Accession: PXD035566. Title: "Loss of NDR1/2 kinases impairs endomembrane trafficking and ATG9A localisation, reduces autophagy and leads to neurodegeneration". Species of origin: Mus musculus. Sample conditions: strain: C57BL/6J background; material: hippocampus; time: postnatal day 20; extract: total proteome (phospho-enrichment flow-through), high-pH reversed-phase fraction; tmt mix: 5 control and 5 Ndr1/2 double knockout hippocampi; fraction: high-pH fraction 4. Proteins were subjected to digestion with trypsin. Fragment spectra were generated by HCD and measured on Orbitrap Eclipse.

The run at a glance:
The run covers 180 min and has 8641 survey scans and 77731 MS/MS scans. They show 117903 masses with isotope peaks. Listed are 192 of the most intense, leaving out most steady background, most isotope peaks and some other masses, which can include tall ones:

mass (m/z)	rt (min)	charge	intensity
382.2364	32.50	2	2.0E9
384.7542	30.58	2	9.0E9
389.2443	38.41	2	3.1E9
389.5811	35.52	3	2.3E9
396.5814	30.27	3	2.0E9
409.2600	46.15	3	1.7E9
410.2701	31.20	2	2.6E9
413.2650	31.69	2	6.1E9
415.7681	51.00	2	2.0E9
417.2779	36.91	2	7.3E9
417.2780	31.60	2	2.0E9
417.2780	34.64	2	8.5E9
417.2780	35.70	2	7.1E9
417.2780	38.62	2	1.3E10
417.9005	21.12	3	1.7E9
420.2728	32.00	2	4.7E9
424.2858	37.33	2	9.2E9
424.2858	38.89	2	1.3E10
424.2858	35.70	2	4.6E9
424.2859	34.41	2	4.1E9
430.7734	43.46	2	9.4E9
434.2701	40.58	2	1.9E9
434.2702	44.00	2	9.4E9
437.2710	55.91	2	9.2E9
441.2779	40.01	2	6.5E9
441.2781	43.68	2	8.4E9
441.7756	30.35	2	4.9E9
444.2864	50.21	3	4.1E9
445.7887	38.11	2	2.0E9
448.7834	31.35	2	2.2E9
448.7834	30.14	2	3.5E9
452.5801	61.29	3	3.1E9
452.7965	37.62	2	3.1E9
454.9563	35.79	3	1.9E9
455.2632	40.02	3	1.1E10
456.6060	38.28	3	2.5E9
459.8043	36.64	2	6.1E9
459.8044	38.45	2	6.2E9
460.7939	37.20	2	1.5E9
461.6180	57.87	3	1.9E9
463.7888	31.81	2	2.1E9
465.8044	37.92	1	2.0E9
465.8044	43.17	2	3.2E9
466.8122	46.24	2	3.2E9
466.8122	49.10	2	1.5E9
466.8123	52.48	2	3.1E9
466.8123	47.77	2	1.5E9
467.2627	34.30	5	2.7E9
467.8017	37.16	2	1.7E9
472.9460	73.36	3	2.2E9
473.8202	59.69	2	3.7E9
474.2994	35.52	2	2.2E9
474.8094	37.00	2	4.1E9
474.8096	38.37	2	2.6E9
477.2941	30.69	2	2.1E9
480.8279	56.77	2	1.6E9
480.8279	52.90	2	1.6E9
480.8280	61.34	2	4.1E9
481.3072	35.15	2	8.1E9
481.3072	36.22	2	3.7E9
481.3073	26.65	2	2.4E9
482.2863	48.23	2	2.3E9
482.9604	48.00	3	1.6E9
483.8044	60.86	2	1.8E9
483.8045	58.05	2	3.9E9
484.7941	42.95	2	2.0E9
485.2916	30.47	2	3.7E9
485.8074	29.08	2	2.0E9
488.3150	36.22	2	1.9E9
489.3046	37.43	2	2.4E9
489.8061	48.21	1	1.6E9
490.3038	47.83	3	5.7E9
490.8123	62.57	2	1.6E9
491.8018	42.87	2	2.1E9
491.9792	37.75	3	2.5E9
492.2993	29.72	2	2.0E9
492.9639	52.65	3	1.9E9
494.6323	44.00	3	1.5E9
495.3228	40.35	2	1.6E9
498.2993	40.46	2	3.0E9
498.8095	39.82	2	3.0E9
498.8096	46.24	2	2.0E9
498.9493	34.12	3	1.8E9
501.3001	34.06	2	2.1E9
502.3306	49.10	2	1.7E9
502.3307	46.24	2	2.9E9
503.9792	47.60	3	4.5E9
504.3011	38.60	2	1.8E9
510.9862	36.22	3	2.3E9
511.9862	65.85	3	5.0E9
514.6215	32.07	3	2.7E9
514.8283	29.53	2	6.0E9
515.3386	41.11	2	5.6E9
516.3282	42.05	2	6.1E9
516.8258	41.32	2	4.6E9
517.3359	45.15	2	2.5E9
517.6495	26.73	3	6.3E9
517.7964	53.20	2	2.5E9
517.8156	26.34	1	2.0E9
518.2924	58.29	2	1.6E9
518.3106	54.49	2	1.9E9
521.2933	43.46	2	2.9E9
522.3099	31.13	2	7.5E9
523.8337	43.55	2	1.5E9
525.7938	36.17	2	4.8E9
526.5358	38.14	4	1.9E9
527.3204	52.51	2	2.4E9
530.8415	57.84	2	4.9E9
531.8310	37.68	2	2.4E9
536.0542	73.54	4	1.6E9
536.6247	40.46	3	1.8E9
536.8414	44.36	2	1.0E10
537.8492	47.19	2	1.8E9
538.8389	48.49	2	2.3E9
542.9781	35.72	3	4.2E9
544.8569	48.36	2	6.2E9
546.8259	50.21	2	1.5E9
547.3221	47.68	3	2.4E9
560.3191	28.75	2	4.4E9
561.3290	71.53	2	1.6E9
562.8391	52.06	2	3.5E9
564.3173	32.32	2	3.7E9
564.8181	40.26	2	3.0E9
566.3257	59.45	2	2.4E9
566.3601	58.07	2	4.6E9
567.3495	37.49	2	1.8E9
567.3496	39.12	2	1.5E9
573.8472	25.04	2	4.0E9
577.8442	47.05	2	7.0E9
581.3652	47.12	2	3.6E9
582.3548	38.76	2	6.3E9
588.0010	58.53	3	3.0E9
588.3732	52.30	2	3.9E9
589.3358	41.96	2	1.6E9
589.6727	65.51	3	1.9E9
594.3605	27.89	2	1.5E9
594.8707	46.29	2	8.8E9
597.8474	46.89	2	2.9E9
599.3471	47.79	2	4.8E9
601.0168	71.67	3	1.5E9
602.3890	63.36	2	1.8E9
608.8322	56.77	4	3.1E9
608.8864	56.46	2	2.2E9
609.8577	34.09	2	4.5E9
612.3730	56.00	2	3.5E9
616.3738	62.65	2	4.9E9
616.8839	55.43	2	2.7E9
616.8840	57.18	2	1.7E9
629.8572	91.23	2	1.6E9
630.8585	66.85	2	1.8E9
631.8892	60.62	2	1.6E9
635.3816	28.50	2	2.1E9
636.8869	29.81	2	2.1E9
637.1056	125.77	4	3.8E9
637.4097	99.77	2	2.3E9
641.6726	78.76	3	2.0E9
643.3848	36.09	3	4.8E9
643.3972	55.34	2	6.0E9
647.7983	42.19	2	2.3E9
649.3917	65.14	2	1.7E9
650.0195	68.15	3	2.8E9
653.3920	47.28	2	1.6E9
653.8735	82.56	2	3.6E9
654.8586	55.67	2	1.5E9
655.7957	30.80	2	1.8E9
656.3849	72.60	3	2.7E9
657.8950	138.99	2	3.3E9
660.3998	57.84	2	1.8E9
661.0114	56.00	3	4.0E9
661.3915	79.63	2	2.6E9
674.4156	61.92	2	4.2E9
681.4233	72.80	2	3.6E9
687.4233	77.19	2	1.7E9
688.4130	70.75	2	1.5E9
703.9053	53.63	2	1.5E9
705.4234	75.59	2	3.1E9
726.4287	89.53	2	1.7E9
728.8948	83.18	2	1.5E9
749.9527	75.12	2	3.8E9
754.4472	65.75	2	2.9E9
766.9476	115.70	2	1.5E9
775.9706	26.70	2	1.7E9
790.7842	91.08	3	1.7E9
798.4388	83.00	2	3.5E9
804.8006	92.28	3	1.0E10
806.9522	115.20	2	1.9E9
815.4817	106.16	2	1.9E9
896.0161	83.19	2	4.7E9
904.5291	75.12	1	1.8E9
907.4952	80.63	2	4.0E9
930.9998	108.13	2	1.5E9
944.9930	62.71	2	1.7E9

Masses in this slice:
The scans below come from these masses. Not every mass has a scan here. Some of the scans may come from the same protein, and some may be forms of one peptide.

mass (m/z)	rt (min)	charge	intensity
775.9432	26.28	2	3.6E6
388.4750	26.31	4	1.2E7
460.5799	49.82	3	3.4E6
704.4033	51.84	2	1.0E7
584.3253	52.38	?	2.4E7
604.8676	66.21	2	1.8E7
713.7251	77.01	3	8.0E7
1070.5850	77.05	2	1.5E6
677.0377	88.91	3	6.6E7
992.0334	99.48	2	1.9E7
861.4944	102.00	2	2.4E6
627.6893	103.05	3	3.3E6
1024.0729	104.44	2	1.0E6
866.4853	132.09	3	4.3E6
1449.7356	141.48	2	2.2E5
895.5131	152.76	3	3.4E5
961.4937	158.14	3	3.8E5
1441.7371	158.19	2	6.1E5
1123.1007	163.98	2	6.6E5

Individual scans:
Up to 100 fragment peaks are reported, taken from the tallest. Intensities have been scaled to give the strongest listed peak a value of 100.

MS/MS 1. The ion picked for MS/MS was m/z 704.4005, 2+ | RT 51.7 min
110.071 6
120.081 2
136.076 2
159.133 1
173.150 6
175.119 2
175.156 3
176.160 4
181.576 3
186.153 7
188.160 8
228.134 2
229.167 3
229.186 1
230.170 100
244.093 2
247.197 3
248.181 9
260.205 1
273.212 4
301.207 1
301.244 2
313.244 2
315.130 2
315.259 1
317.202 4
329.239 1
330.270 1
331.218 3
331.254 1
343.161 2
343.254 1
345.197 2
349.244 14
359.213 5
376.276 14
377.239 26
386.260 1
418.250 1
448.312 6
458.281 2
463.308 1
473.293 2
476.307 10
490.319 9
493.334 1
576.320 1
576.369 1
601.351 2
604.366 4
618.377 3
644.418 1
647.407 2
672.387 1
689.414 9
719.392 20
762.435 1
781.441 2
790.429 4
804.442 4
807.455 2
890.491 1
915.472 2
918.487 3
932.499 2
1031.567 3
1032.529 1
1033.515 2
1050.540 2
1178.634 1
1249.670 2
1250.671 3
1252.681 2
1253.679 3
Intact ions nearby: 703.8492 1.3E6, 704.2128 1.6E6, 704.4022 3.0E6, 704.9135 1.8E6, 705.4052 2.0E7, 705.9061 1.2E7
Assignment: (+229.16)-FVQDAQNK(+229.16) (confident, 99%)
What each peak is:
  120.081 imm(F)
  230.170 intact tag
  315.130 QDA internal
  343.161 VQD internal
  349.244 a1
  376.276 y1
  377.239 b1
  448.312 a2
  473.293 y2-NH3
  476.307 b2
  490.319 y2
  576.369 a3
  601.351 y3-NH3
  604.366 b3
  618.377 y3
  672.387 y4-NH3
  689.414 y4
  719.392 b4
  762.435 a5
  790.429 b5
  804.442 y5
  890.491 a6
  915.472 y6-NH3
  918.487 b6
  932.499 y6
  1031.567 y7
  1032.529 b7

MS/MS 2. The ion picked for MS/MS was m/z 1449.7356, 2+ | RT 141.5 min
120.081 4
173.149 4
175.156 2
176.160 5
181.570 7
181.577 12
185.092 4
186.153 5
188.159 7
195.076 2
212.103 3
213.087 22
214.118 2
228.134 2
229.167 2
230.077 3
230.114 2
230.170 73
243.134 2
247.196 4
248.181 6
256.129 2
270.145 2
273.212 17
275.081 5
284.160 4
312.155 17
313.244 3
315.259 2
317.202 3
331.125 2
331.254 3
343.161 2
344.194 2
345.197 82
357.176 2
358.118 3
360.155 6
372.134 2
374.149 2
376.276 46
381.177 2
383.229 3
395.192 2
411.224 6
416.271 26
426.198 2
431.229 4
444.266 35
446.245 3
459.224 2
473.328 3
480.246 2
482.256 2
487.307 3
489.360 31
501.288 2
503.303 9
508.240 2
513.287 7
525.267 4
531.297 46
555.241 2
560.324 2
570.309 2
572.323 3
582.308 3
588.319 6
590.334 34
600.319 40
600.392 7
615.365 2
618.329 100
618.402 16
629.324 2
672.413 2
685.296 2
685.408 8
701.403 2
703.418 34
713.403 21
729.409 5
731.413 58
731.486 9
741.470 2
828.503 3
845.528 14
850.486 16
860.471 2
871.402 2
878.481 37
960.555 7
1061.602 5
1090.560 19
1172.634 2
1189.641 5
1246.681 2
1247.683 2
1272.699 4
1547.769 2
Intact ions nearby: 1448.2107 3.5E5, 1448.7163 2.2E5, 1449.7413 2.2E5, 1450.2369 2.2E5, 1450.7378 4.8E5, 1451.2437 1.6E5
Assignment: (+229.16)-DVSSLFPDVVNC(+57.02)M(+15.99)QTDNLELK(+229.16) (confident, 99%)
What each peak is:
  120.081 imm(F)
  185.092 PD-CO internal
  212.103 QT-H2O internal
  213.087 PD internal
  214.118 VN internal
  228.134 NL internal
  230.077 DN internal
  230.114 QT internal
  230.170 intact tag
  243.134 LE internal
  275.081 NC(+57.02) internal
  312.155 PDV internal
  317.202 a1
  331.125 TDN internal
  343.161 DNL internal
  345.197 b1
  357.176 NLE internal
  360.155 FPD internal
  374.149 VNC(+57.02) internal
  376.276 y1
  411.224 PDVV internal
  416.271 a2
  444.266 b2
  459.224 FPDV internal
  489.360 y2
  503.303 a3
  513.287 b3-H2O
  525.267 PDVVN internal
  531.297 b3
  590.334 a4
  600.319 b4-H2O
  600.392 y3-H2O
  618.329 b4
  618.402 y3
  685.296 PDVVNC(+57.02) internal
  703.418 a5
  713.403 b5-H2O
  731.413 b5
  731.486 y4
  828.503 y5-NH3
  845.528 y5
  850.486 a6
  860.471 b6-H2O
  878.481 b6
  960.555 y6
  1061.602 y7
  1090.560 b8
  1172.634 y8-NH3
  1272.699 y9-CH4SO

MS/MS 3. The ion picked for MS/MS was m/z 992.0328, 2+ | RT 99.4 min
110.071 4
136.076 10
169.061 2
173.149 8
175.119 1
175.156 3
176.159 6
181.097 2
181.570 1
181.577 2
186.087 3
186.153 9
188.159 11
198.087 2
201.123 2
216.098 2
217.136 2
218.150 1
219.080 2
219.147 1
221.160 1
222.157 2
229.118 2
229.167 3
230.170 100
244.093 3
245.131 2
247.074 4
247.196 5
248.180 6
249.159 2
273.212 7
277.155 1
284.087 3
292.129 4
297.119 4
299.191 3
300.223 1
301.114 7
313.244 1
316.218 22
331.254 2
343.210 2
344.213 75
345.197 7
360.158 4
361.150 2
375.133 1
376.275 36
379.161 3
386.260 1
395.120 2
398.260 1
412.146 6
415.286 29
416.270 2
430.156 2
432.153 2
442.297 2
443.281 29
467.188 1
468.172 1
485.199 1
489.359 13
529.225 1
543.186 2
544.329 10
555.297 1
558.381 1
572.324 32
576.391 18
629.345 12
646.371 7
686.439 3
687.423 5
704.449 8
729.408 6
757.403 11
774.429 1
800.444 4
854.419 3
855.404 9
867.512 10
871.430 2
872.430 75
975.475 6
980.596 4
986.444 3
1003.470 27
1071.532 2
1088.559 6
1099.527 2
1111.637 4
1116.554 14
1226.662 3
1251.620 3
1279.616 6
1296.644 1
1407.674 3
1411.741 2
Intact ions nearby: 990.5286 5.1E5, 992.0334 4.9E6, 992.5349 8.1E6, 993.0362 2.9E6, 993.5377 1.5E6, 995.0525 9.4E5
Assignment: (+229.16)-NVEGQDMLYQSLK(+229.16) (confident, 99%)
What each peak is:
  136.076 imm(Y)
  186.087 GQ internal
  198.087 QS-H2O internal
  201.123 SL internal
  216.098 QS internal
  217.136 ML-CO internal
  219.080 DM-CO internal
  229.118 VE internal
  230.170 intact tag
  244.093 QD internal
  245.131 ML internal
  247.074 DM internal
  249.159 LY-CO internal
  277.155 LY internal
  292.129 YQ internal
  301.114 GQD internal
  316.218 a1
  344.213 b1
  360.158 DML internal
  361.150 YQS-H2O internal
  375.133 QDM internal
  376.275 y1
  379.161 YQS internal
  415.286 a2
  430.156 EGQD internal
  432.153 GQDM internal
  443.281 b2
  489.359 y2
  544.329 a3
  555.297 b3-NH3
  558.381 y3-H2O
  572.324 b3
  576.391 y3
  629.345 b4
  686.439 y4-H2O
  687.423 y4-NH3
  704.449 y4
  729.408 a5
  757.403 b5
  854.419 b6-H2O
  855.404 b6-NH3
  867.512 y5
  872.430 b6
  975.475 a7
  980.596 y6
  986.444 b7-NH3
  1003.470 b7
  1088.559 a8
  1099.527 b8-NH3
  1111.637 y7
  1116.554 b8
  1226.662 y8
  1251.620 a9
  1279.616 b9
  1407.674 b10
  1411.741 y10

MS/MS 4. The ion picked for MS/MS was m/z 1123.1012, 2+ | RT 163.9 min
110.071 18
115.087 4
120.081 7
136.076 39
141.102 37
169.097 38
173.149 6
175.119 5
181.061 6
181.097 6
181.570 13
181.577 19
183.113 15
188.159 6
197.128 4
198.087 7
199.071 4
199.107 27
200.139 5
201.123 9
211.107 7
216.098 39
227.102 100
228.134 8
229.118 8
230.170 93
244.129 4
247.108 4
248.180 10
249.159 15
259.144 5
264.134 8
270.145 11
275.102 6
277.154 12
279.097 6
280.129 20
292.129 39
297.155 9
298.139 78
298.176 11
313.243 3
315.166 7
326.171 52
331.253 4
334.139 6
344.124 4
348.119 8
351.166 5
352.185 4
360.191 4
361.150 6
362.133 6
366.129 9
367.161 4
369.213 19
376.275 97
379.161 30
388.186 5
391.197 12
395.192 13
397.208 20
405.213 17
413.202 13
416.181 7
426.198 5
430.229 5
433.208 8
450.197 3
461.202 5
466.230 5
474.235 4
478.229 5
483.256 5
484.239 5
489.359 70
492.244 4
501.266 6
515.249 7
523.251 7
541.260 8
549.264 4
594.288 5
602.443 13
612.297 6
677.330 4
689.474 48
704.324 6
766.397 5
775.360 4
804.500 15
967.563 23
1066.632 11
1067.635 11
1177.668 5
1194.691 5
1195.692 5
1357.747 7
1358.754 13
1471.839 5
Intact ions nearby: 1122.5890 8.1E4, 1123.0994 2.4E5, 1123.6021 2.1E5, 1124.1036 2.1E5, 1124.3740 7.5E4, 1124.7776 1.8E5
Assignment: APEVSQYIYQVYDSILK(+229.16) (confident, 99%)
What each peak is:
  136.076 imm(Y)
  141.102 a2
  169.097 b2
  230.170 intact tag
  270.145 a3
  280.129 b3-H2O
  297.155 VSQ-H2O internal
  298.139 b3
  315.166 VSQ internal
  326.171 PEV internal
  348.119 YDS-H2O internal
  361.150 SQY-H2O internal
  366.129 YDS internal
  369.213 a4
  376.275 y1
  379.161 SQY internal
  391.197 YQV internal
  397.208 b4
  405.213 QYI internal
  413.202 PEVS internal
  466.230 b5-H2O
  478.229 VSQY internal
  484.239 b5
  489.359 y2
  492.244 SQYI internal
  541.260 PEVSQ internal
  594.288 b6-H2O
  602.443 y3
  612.297 b6
  689.474 y4
  704.324 PEVSQY internal
  775.360 b7
  804.500 y5
  967.563 y6
  1066.632 y7
  1067.635 y7 M+1
  1177.668 y8-NH3
  1194.691 y8
  1195.692 y8 M+1
  1357.747 y9

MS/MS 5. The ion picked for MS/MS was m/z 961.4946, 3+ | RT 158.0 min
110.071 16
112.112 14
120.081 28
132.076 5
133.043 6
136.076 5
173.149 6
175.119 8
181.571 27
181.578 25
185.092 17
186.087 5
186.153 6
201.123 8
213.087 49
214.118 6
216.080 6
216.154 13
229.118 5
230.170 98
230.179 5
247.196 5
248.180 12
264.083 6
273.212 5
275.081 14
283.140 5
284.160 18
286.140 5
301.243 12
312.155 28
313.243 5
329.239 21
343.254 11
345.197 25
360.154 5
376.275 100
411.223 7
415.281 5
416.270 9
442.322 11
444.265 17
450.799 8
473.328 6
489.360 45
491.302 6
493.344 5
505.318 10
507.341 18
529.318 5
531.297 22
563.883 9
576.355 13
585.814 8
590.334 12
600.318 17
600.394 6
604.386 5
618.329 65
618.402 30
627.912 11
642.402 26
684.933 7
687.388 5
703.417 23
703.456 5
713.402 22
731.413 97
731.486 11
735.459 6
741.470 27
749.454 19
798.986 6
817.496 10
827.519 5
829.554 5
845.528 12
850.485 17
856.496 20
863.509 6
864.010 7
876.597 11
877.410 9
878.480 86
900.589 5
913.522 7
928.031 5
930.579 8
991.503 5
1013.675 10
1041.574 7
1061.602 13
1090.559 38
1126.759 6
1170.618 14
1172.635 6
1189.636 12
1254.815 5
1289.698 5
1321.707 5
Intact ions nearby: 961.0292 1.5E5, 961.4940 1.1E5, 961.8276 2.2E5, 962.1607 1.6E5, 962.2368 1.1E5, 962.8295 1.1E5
Against scan 2, this peptide measures about 15.99 Da lighter. Recurring here: that scan's b6, b8, y1, y2, y3, y4, y5 and y7.
Assignment: (+229.16)-DVSSLFPDVVNC(+57.02)MQTDNLELK(+229.16) (confident, 99%)
What each peak is:
  120.081 imm(F)
  133.043 imm(C(cam))
  185.092 PD-CO internal
  201.123 SL internal
  213.087 PD internal
  214.118 VN internal
  230.170 intact tag
  275.081 NC(+57.02) internal
  312.155 PDV internal
  345.197 b1
  360.154 FPD internal
  376.275 y1
  411.223 PDVV internal
  416.270 a2
  444.265 b2
  489.360 y2
  531.297 b3
  590.334 a4
  600.318 b4-H2O
  600.394 y3-H2O
  618.329 b4
  618.402 y3
  703.417 a5
  713.402 b5-H2O
  731.413 b5
  731.486 y4
  827.519 y5-H2O
  845.528 y5
  850.485 a6
  878.480 b6
  1061.602 y7
  1090.559 b8
  1172.635 y8-NH3
  1189.636 b9
Likely also present: (+229.16)-K(+229.16)LEALLQGGEVEEVILQAEK(+229.16) (3+, m/z 961.90): y2 505.318, y3 576.355, y5 817.496, b3 829.554, b4 900.589, y6 930.579, b5 1013.675, b6 1126.759, b7 1254.815

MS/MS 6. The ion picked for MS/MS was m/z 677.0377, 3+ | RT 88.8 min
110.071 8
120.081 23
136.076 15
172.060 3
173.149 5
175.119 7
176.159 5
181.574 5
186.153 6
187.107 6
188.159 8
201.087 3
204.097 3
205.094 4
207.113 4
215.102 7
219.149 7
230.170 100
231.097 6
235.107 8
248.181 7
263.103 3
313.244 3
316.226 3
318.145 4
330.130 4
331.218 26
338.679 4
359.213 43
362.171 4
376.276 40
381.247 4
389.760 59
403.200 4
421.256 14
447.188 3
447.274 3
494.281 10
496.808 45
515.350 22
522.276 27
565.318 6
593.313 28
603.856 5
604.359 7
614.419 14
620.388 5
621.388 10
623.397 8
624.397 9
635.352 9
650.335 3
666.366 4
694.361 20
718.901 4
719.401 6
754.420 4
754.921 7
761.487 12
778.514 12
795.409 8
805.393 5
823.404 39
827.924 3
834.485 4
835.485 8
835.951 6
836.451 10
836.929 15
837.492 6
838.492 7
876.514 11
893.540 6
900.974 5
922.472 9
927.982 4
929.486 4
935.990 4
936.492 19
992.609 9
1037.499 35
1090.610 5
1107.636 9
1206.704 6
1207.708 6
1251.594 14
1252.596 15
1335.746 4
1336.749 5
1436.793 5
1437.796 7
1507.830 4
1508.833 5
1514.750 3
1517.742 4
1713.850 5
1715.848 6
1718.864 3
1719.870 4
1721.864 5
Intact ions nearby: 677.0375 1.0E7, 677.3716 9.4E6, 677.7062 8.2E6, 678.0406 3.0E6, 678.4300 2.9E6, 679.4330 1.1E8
Assignment: (+229.16)-EYATEVDVDFVRK(+229.16) (confident, 99%)
What each peak is:
  120.081 imm(F)
  136.076 imm(Y)
  187.107 VD-CO internal
  207.113 YA-CO internal
  215.102 VD internal
  230.170 intact tag
  231.097 TE internal
  235.107 YA internal
  263.103 DF internal
  316.226 y3^2
  330.130 DVD internal
  331.218 a1
  359.213 b1
  362.171 VDF internal
  376.276 y1
  381.247 y4-NH3^2
  389.760 y4^2
  447.274 y5^2
  494.281 a2
  496.808 y6^2
  515.350 y2-NH3
  522.276 b2
  565.318 a3
  593.313 b3
  603.856 y8^2
  604.359 y8^2 M+1
  614.419 y3-NH3
  666.366 a4
  694.361 b4
  718.901 y10^2
  719.401 y10^2 M+1
  754.420 y11^2
  761.487 y4-NH3
  778.514 y4
  795.409 a5
  805.393 b5-H2O
  823.404 b5
  835.951 y12^2
  836.451 y12^2 M+1
  876.514 y5-NH3
  893.540 y5
  922.472 b6
  992.609 y6
  1037.499 b7
  1090.610 y7-NH3
  1107.636 y7
  1206.704 y8
  1207.708 y8 M+1
  1251.594 b9
  1252.596 b9 M+1
  1335.746 y9
  1336.749 y9 M+1
  1436.793 y10
  1437.796 y10 M+1
  1507.830 y11
  1508.833 y11 M+1

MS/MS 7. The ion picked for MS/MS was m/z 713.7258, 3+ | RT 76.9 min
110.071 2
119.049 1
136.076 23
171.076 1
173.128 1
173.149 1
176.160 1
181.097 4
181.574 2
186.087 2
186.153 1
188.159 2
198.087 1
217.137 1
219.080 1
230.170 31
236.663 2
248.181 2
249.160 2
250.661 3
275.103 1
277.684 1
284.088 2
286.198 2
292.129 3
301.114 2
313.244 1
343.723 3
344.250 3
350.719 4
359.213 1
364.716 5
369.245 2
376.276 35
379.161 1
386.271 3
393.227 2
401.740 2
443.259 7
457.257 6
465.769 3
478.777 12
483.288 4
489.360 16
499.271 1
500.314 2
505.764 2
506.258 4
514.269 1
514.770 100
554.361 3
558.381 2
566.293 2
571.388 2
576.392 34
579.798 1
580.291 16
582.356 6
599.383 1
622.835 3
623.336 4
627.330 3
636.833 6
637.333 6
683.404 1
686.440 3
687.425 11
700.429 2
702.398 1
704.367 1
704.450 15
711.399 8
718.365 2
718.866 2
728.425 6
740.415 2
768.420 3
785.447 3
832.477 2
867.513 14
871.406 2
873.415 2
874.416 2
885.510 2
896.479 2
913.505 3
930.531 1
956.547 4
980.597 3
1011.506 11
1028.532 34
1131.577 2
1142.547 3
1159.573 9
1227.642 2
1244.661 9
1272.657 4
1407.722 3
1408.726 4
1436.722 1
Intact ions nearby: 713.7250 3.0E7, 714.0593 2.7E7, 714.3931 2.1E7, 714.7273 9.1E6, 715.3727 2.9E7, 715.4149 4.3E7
Compared with scan 3, this peptide measures about 156.10 Da heavier. The peaks in common include that scan's y1, y2, y3, y4, y5 and y6. Moved by the same mass: that scan's b1 to 500.314 (b2 here), b2 to 599.383 (b3 here), b3 to 728.425 (b4 here), b4 to 785.447 (b5 here), b5 to 913.505 (b6 here).
Assignment: (+229.16)-RNVEGQDMLYQSLK(+229.16) (confident, 99%)
What each peak is:
  136.076 imm(Y)
  186.087 GQ internal
  230.170 intact tag
  250.661 b2^2
  292.129 YQ internal
  301.114 GQD internal
  343.723 y4-H2O^2
  364.716 b4^2
  376.276 y1
  379.161 YQS internal
  386.271 b1
  393.227 b5^2
  457.257 b6^2
  483.288 b2-NH3
  489.360 y2
  500.314 b2
  505.764 b7-H2O^2
  506.258 b7-NH3^2
  514.269 y11^3
  514.770 b7^2
  558.381 y3-H2O
  571.388 a3
  576.392 y3
  580.291 b8^2
  582.356 b3-NH3
  599.383 b3
  636.833 b9^2
  637.333 b9^2 M+1
  686.440 y4-H2O
  687.425 y4-NH3
  700.429 a4
  704.450 y4
  711.399 b4-NH3
  718.365 b10^2
  718.866 b10^2 M+1
  728.425 b4
  768.420 b5-NH3
  785.447 b5
  867.513 y5
  885.510 a6
  896.479 b6-NH3
  913.505 b6
  980.597 y6
  1011.506 b7-NH3
  1028.532 b7
  1131.577 a8
  1142.547 b8-NH3
  1159.573 b8
  1244.661 a9
  1272.657 b9

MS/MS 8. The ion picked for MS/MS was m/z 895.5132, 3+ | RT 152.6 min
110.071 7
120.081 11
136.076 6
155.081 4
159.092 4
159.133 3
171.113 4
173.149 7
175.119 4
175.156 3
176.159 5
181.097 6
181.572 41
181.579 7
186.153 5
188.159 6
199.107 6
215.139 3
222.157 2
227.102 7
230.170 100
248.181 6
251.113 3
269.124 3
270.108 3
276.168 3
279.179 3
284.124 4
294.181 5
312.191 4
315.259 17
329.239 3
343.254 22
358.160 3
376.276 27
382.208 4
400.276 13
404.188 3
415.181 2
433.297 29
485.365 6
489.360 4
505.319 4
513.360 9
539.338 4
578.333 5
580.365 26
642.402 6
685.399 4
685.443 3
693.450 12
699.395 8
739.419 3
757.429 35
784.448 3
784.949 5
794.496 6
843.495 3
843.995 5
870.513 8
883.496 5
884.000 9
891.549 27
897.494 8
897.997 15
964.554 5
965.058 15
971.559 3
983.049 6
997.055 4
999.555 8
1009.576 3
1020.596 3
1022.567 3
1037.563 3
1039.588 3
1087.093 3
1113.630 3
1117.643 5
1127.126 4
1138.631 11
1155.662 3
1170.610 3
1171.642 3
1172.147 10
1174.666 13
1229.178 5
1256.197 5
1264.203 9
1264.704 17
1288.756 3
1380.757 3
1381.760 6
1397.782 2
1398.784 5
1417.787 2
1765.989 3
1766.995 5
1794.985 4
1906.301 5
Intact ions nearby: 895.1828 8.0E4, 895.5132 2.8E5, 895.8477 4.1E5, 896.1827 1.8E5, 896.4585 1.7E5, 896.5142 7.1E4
Assignment: (+229.16)-LGLEDLERIEIGPEPTLFGK(+229.16) (confident, 99%)
What each peak is:
  120.081 imm(F)
  155.081 GP internal
  171.113 GL internal
  181.097 PT-H2O internal
  199.107 PT internal
  215.139 TL internal
  227.102 PE internal
  230.170 intact tag
  284.124 GPE internal
  294.181 PTL-H2O internal
  312.191 PTL internal
  315.259 a1
  343.254 b1
  358.160 LED internal
  376.276 y1
  400.276 b2
  415.181 GLED internal
  433.297 y2
  485.365 a3
  513.360 b3
  578.333 b8^2
  580.365 y3
  642.402 b4
  693.450 y4
  699.395 b10^2
  739.419 b5-H2O
  757.429 b5
  784.448 b12^2
  784.949 b12^2 M+1
  794.496 y5
  843.495 y13^2
  843.995 y13^2 M+1
  870.513 b6
  891.549 y6
  897.494 b14^2
  897.997 b14^2 M+1
  964.554 y15^2
  971.559 a7
  999.555 b7
  1020.596 y7
  1117.643 y8
  1138.631 b8-NH3
  1155.662 b8
  1171.642 y19^2
  1174.666 y9
  1380.757 b10-NH3
  1397.782 b10
  1398.784 y11-H2O

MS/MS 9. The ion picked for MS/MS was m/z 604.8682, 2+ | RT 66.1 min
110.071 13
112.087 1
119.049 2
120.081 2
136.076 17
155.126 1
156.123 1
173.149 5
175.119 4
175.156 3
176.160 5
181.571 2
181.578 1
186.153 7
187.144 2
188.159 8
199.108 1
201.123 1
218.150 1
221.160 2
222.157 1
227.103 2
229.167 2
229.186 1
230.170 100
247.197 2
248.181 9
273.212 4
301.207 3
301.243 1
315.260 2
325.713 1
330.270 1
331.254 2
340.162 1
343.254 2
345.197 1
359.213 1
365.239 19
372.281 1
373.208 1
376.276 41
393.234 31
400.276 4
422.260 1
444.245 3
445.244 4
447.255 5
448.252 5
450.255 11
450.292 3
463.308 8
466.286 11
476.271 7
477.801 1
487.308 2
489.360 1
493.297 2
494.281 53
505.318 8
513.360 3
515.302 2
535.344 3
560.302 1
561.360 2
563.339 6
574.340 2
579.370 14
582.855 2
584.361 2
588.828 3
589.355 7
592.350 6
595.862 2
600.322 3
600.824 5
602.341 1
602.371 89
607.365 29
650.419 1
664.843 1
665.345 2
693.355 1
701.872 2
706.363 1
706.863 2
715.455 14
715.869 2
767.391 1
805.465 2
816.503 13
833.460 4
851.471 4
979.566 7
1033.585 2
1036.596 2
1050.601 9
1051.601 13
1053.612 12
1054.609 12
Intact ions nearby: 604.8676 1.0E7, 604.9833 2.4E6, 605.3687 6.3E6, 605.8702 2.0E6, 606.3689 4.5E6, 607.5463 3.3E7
Assignment: no reliable match

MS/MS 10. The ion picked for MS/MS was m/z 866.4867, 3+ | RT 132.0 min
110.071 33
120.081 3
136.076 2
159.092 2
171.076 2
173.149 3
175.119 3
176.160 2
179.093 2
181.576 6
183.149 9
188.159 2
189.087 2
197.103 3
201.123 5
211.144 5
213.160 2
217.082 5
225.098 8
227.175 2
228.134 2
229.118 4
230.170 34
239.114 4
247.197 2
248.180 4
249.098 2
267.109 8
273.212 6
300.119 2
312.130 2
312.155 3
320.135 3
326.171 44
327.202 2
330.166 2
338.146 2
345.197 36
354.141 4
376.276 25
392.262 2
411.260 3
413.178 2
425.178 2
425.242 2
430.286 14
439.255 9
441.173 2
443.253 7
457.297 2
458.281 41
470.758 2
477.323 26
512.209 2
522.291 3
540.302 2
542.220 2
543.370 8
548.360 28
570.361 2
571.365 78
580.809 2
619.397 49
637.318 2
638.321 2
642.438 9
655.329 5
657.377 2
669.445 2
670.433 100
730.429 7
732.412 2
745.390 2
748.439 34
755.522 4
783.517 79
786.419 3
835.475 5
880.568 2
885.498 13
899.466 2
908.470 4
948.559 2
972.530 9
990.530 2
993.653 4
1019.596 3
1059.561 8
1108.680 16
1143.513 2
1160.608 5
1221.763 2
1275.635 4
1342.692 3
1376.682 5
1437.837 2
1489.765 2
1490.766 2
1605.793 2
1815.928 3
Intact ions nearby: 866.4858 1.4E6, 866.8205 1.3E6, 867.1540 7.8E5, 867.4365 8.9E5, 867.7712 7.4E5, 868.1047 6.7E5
Assignment: (+229.16)-DILVLPLDLTDTSSHEAATK(+229.16) (confident, 99%)
What each peak is:
  110.071 imm(H)
  171.076 TS-H2O internal
  183.149 LP-CO internal
  189.087 TS internal
  197.103 SH-CO internal
  201.123 LD-CO internal
  211.144 LP internal
  213.160 LV internal
  217.082 TD internal
  225.098 SH internal
  227.175 IL internal
  229.118 LD internal
  230.170 intact tag
  239.114 HE-CO internal
  249.098 HE-H2O internal
  267.109 HE internal
  312.130 SSH internal
  312.155 DLT-H2O internal
  320.135 HEA-H2O internal
  326.171 PLD internal
  330.166 DLT internal
  338.146 HEA internal
  345.197 b1
  354.141 SHE internal
  376.276 y1
  413.178 TSSH internal
  425.178 SHEA internal
  430.286 a2
  439.255 LPLD internal
  441.173 SSHE internal
  443.253 y6^2
  458.281 b2
  477.323 y2
  540.302 PLDLT internal
  543.370 a3
  548.360 y3
  571.365 b3
  580.809 y9^2
  619.397 y4
  638.321 y10^2
  642.438 a4
  655.329 PLDLTD internal
  670.433 b4
  730.429 y5-H2O
  745.390 y12^2
  748.439 y5
  755.522 a5
  783.517 b5
  880.568 b6
  885.498 y6
  972.530 y7
  993.653 b7
  1059.561 y8
  1108.680 b8
  1160.608 y9
  1221.763 b9
  1275.635 y10
  1376.682 y11
  1437.837 b11
  1489.765 y12
  1490.766 y12 M+1

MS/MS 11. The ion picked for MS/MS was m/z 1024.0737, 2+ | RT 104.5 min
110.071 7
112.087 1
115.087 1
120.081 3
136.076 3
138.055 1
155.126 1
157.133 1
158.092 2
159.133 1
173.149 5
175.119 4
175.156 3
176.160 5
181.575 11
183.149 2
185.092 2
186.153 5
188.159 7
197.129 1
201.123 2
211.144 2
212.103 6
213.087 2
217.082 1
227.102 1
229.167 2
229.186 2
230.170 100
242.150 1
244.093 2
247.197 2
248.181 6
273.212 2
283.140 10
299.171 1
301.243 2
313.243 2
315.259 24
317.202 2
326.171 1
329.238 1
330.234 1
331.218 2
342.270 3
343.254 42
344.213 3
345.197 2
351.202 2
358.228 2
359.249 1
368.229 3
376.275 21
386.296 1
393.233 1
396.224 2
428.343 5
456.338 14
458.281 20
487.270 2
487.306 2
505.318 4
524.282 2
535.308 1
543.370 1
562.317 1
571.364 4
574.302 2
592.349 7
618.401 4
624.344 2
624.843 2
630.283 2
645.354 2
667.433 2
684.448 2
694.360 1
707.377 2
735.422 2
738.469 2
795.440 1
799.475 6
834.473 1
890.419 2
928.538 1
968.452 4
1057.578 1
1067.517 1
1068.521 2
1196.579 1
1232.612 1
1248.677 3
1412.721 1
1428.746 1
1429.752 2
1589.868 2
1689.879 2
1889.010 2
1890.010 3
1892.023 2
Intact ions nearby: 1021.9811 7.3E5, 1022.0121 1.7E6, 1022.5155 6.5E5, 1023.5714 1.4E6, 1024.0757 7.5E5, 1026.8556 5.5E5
Assignment: (+229.16)-LIPNAIQVC(+57.02)TDSEK(+229.16) with an M+1 precursor (probable, 95%)
What each peak is:
  230.170 intact tag
  283.140 PNA internal
  299.171 NAI internal
  315.259 a1
  343.254 b1
  359.249 y1-NH3
  376.275 y1
  396.224 IPNA internal
  428.343 a2
  456.338 b2
  487.306 y2-H2O
  505.318 y2
  524.282 PNAIQ internal
  592.349 y3
  667.433 b4
  707.377 y4
  738.469 b5
  968.452 y6
  1067.517 y7
  1068.521 y7 M+1

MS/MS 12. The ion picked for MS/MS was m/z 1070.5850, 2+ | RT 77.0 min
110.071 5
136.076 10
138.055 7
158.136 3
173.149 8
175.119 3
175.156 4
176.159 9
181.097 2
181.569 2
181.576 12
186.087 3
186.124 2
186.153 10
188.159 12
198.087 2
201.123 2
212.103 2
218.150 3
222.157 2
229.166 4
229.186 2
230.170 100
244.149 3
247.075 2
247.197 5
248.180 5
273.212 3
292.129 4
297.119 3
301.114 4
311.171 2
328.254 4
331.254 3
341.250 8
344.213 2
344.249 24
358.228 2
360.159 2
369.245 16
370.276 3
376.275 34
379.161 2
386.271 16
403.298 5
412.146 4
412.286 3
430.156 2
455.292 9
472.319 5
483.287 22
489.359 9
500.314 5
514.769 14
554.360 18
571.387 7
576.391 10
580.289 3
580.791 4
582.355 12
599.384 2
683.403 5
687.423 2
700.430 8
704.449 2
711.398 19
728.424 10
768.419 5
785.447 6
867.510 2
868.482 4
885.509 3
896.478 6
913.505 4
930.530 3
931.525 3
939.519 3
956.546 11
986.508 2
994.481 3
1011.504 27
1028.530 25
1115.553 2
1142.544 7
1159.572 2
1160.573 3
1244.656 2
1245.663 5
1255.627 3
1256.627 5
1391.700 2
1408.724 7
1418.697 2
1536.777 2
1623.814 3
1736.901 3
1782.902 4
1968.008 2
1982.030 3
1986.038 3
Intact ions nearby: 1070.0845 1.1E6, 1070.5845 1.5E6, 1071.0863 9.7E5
Assignment: (+229.16)-RNVEGQDMLYQSLK(+229.16) with an M+1 precursor (confident, 99%)
What each peak is:
  136.076 imm(Y)
  230.170 intact tag
  301.114 GQD internal
  360.159 DML internal
  376.275 y1
  379.161 YQS internal
  386.271 b1
  430.156 EGQD internal
  472.319 a2
  483.287 b2-NH3
  489.359 y2
  500.314 b2
  514.769 b7^2
  571.387 a3
  576.391 y3
  580.289 b8^2
  580.791 b8^2 M+1
  582.355 b3-NH3
  599.384 b3
  687.423 y4-NH3
  700.430 a4
  704.449 y4
  711.398 b4-NH3
  728.424 b4
  768.419 b5-NH3
  785.447 b5
  867.510 y5
  885.509 a6
  896.478 b6-NH3
  913.505 b6
  1011.504 b7-NH3
  1028.530 b7
  1142.544 b8-NH3
  1159.572 b8
  1160.573 b8 M+1
  1255.627 b9-NH3
  1256.627 b9-NH3 M+1
  1418.697 b10-NH3

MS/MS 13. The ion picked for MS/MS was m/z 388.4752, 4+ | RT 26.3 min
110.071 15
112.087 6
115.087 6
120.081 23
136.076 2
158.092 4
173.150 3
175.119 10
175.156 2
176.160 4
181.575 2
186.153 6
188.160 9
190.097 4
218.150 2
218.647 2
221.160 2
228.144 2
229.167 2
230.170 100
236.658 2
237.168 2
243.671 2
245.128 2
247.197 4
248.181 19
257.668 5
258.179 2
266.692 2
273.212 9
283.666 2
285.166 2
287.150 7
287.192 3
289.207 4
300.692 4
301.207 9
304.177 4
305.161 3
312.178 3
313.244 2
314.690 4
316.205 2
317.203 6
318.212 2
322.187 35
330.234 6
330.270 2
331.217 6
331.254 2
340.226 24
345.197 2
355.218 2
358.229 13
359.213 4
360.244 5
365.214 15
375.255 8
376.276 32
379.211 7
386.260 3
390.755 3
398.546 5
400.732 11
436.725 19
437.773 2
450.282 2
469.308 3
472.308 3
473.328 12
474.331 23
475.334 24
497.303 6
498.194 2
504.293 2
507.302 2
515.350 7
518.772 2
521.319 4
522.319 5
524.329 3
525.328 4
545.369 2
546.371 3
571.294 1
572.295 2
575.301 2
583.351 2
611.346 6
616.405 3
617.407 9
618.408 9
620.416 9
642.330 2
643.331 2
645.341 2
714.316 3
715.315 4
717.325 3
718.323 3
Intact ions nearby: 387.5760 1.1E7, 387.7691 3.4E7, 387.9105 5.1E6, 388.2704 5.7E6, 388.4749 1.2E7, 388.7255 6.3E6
Assignment: (+229.16)-QRNEDFRK(+229.16) (confident, 99%)
What each peak is:
  112.087 imm(R-NH3)
  120.081 imm(F)
  230.170 intact tag
  257.668 b2^2
  258.179 y2-NH3^2
  266.692 y2^2
  314.690 b3^2
  330.234 a1
  340.226 y3^2
  358.229 b1
  376.276 y1
  379.211 b4^2
  436.725 b5^2
  497.303 b2-NH3
  515.350 y2-NH3
  611.346 b3-NH3

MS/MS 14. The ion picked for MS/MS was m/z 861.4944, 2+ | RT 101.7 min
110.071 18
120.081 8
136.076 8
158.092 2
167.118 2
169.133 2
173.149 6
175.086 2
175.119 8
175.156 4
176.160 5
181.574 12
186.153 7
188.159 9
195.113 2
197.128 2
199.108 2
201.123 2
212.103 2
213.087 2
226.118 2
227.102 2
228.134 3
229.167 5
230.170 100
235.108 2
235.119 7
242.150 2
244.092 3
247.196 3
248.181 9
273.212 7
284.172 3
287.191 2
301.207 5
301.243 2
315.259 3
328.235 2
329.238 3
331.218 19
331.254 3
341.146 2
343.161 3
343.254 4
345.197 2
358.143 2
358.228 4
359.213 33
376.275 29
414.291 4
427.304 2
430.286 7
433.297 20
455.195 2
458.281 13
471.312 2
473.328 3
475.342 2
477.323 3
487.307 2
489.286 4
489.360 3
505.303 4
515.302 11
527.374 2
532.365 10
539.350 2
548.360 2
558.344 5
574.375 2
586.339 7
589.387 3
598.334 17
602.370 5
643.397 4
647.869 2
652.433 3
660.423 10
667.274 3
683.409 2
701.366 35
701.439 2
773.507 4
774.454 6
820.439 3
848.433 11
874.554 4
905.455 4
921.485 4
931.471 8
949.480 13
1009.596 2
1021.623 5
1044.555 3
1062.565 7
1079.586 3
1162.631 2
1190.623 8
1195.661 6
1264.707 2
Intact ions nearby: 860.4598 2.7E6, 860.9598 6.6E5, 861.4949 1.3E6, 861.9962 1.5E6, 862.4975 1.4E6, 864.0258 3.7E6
Assignment: (+229.16)-EVGADFTIQVGK(+229.16) (confident, 99%)
What each peak is:
  120.081 imm(F)
  228.134 QV internal
  230.170 intact tag
  242.150 IQ internal
  244.092 GAD internal
  331.218 a1
  343.161 VGAD internal
  359.213 b1
  376.275 y1
  430.286 a2
  433.297 y2
  458.281 b2
  487.307 a3
  515.302 b3
  532.365 y3
  558.344 a4
  586.339 b4
  643.397 y4-NH3
  660.423 y4
  701.366 b5
  773.507 y5
  820.439 a6
  848.433 b6
  874.554 y6
  921.485 a7
  931.471 b7-H2O
  949.480 b7
  1021.623 y7
  1044.555 b8-H2O
  1062.565 b8
  1162.631 a9
  1190.623 b9
  1264.707 y10

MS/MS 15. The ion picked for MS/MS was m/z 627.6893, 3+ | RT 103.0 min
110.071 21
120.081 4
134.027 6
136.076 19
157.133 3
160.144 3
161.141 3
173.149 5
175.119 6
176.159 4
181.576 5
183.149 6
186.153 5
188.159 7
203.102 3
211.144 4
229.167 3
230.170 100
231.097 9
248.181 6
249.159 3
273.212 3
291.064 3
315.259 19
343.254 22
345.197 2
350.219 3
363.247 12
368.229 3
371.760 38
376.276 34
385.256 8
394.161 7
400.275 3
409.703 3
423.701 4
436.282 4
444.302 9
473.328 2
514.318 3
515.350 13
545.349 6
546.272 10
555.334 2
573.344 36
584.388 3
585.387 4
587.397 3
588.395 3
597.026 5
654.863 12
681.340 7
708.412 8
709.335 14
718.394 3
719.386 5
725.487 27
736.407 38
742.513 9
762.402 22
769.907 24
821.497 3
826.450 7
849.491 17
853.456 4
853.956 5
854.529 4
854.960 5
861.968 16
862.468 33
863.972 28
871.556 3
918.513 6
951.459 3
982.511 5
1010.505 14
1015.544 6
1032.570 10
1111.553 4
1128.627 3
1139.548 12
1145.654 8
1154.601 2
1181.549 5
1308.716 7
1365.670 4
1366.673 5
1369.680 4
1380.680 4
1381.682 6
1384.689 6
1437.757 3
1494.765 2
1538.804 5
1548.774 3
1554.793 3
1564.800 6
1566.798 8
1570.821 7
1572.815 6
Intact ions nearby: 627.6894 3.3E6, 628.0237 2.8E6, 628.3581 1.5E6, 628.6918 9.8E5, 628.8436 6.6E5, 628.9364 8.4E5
Assignment: unknown

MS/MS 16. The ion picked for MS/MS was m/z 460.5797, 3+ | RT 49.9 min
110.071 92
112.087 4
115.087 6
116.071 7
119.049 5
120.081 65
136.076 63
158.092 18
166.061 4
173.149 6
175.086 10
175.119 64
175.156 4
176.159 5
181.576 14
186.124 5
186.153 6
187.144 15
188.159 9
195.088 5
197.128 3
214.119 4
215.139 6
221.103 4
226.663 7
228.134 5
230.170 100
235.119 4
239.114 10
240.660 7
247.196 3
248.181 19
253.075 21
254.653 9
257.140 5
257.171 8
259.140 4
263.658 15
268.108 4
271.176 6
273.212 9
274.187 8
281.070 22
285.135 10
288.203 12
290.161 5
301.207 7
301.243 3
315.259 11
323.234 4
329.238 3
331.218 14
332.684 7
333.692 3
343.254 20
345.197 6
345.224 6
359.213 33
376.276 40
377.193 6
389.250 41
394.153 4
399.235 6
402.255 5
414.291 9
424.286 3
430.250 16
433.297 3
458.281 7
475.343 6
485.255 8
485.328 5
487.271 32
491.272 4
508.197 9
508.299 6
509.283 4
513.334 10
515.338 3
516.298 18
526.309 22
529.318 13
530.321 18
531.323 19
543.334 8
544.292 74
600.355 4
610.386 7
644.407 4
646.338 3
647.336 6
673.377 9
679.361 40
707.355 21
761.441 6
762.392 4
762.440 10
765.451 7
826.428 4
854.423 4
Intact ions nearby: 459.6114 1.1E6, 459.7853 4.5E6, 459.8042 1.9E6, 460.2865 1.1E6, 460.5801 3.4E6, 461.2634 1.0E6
Assignment: (+229.16)-EAGGYFHTLR (confident, 99%)
What each peak is:
  110.071 imm(H)
  112.087 imm(R-NH3)
  120.081 imm(F)
  136.076 imm(Y)
  158.092 y1-NH3
  175.119 y1
  186.124 y3-H2O^2
  187.144 TL-CO internal
  197.128 TL-H2O internal
  215.139 TL internal
  221.103 HT-H2O internal
  230.170 intact tag
  239.114 HT internal
  254.653 y4-H2O^2
  257.140 FH-CO internal
  263.658 y4^2
  271.176 y2-NH3
  285.135 FH internal
  288.203 y2
  331.218 a1
  359.213 b1
  389.250 y3
  402.255 a2
  430.250 b2
  487.271 b3
  508.299 y4-H2O
  509.283 y4-NH3
  516.298 a4
  526.309 y4
  544.292 b4
  673.377 y5
  679.361 a5
  707.355 b5
  826.428 a6
  854.423 b6

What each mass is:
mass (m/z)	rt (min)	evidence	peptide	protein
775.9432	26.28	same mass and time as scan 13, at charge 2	(+229.16)-QRNEDFRK(+229.16)	Gramd1b (or a close relative)
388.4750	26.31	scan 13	(+229.16)-QRNEDFRK(+229.16)	Gramd1b (or a close relative)
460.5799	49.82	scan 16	(+229.16)-EAGGYFHTLR	Inpp5f
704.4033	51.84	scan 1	(+229.16)-FVQDAQNK(+229.16)	Inpp5f
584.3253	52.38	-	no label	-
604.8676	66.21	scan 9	no label	-
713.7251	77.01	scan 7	(+229.16)-RNVEGQDMLYQSLK(+229.16)	Ap2b1 (or a close relative)
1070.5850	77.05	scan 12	(+229.16)-RNVEGQDMLYQSLK(+229.16) with an M+1 precursor	Ap2b1 (or a close relative)
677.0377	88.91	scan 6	(+229.16)-EYATEVDVDFVRK(+229.16)	Ap2b1 (or a close relative)
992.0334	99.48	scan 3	(+229.16)-NVEGQDMLYQSLK(+229.16)	Ap2b1 (or a close relative)
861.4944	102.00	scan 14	(+229.16)-EVGADFTIQVGK(+229.16)	Sord
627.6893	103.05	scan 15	no label	-
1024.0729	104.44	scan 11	(+229.16)-LIPNAIQVC(+57.02)TDSEK(+229.16) with an M+1 precursor	Gramd1b
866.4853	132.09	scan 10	(+229.16)-DILVLPLDLTDTSSHEAATK(+229.16)	Dhrs7
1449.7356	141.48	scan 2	(+229.16)-DVSSLFPDVVNC(+57.02)M(+15.99)QTDNLELK(+229.16)	Ap2b1
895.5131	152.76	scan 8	(+229.16)-LGLEDLERIEIGPEPTLFGK(+229.16)	Inpp5f
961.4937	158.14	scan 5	(+229.16)-DVSSLFPDVVNC(+57.02)MQTDNLELK(+229.16)	Ap2b1
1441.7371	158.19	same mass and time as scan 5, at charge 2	(+229.16)-DVSSLFPDVVNC(+57.02)MQTDNLELK(+229.16)	Ap2b1
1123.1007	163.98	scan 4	APEVSQYIYQVYDSILK(+229.16)	Ap2b1

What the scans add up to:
- Scans 1, 8 and 16: 3 peptides of Phosphatidylinositide phosphatase SAC2 (Inpp5f, Q8CDA1). These scans cover residues 667-686, 700-709 and 964-971 of its 1132 residues.
- Scans 2, 3, 4, 5, 6, 7 and 12: 5 peptides of AP-2 complex subunit beta (Ap2b1, Q9DBG3). These scans cover residues 46-66, 360-372, 879-892 and 920-936 of its 937 residues. 3 of the peptides could also come from a close relative.
- Scans 11 and 13: 2 peptides of Protein Aster-B (Gramd1b, Q80TI0). These scans cover residues 93-100 and 167-180 of its 738 residues. 1 of the peptides could also come from a close relative.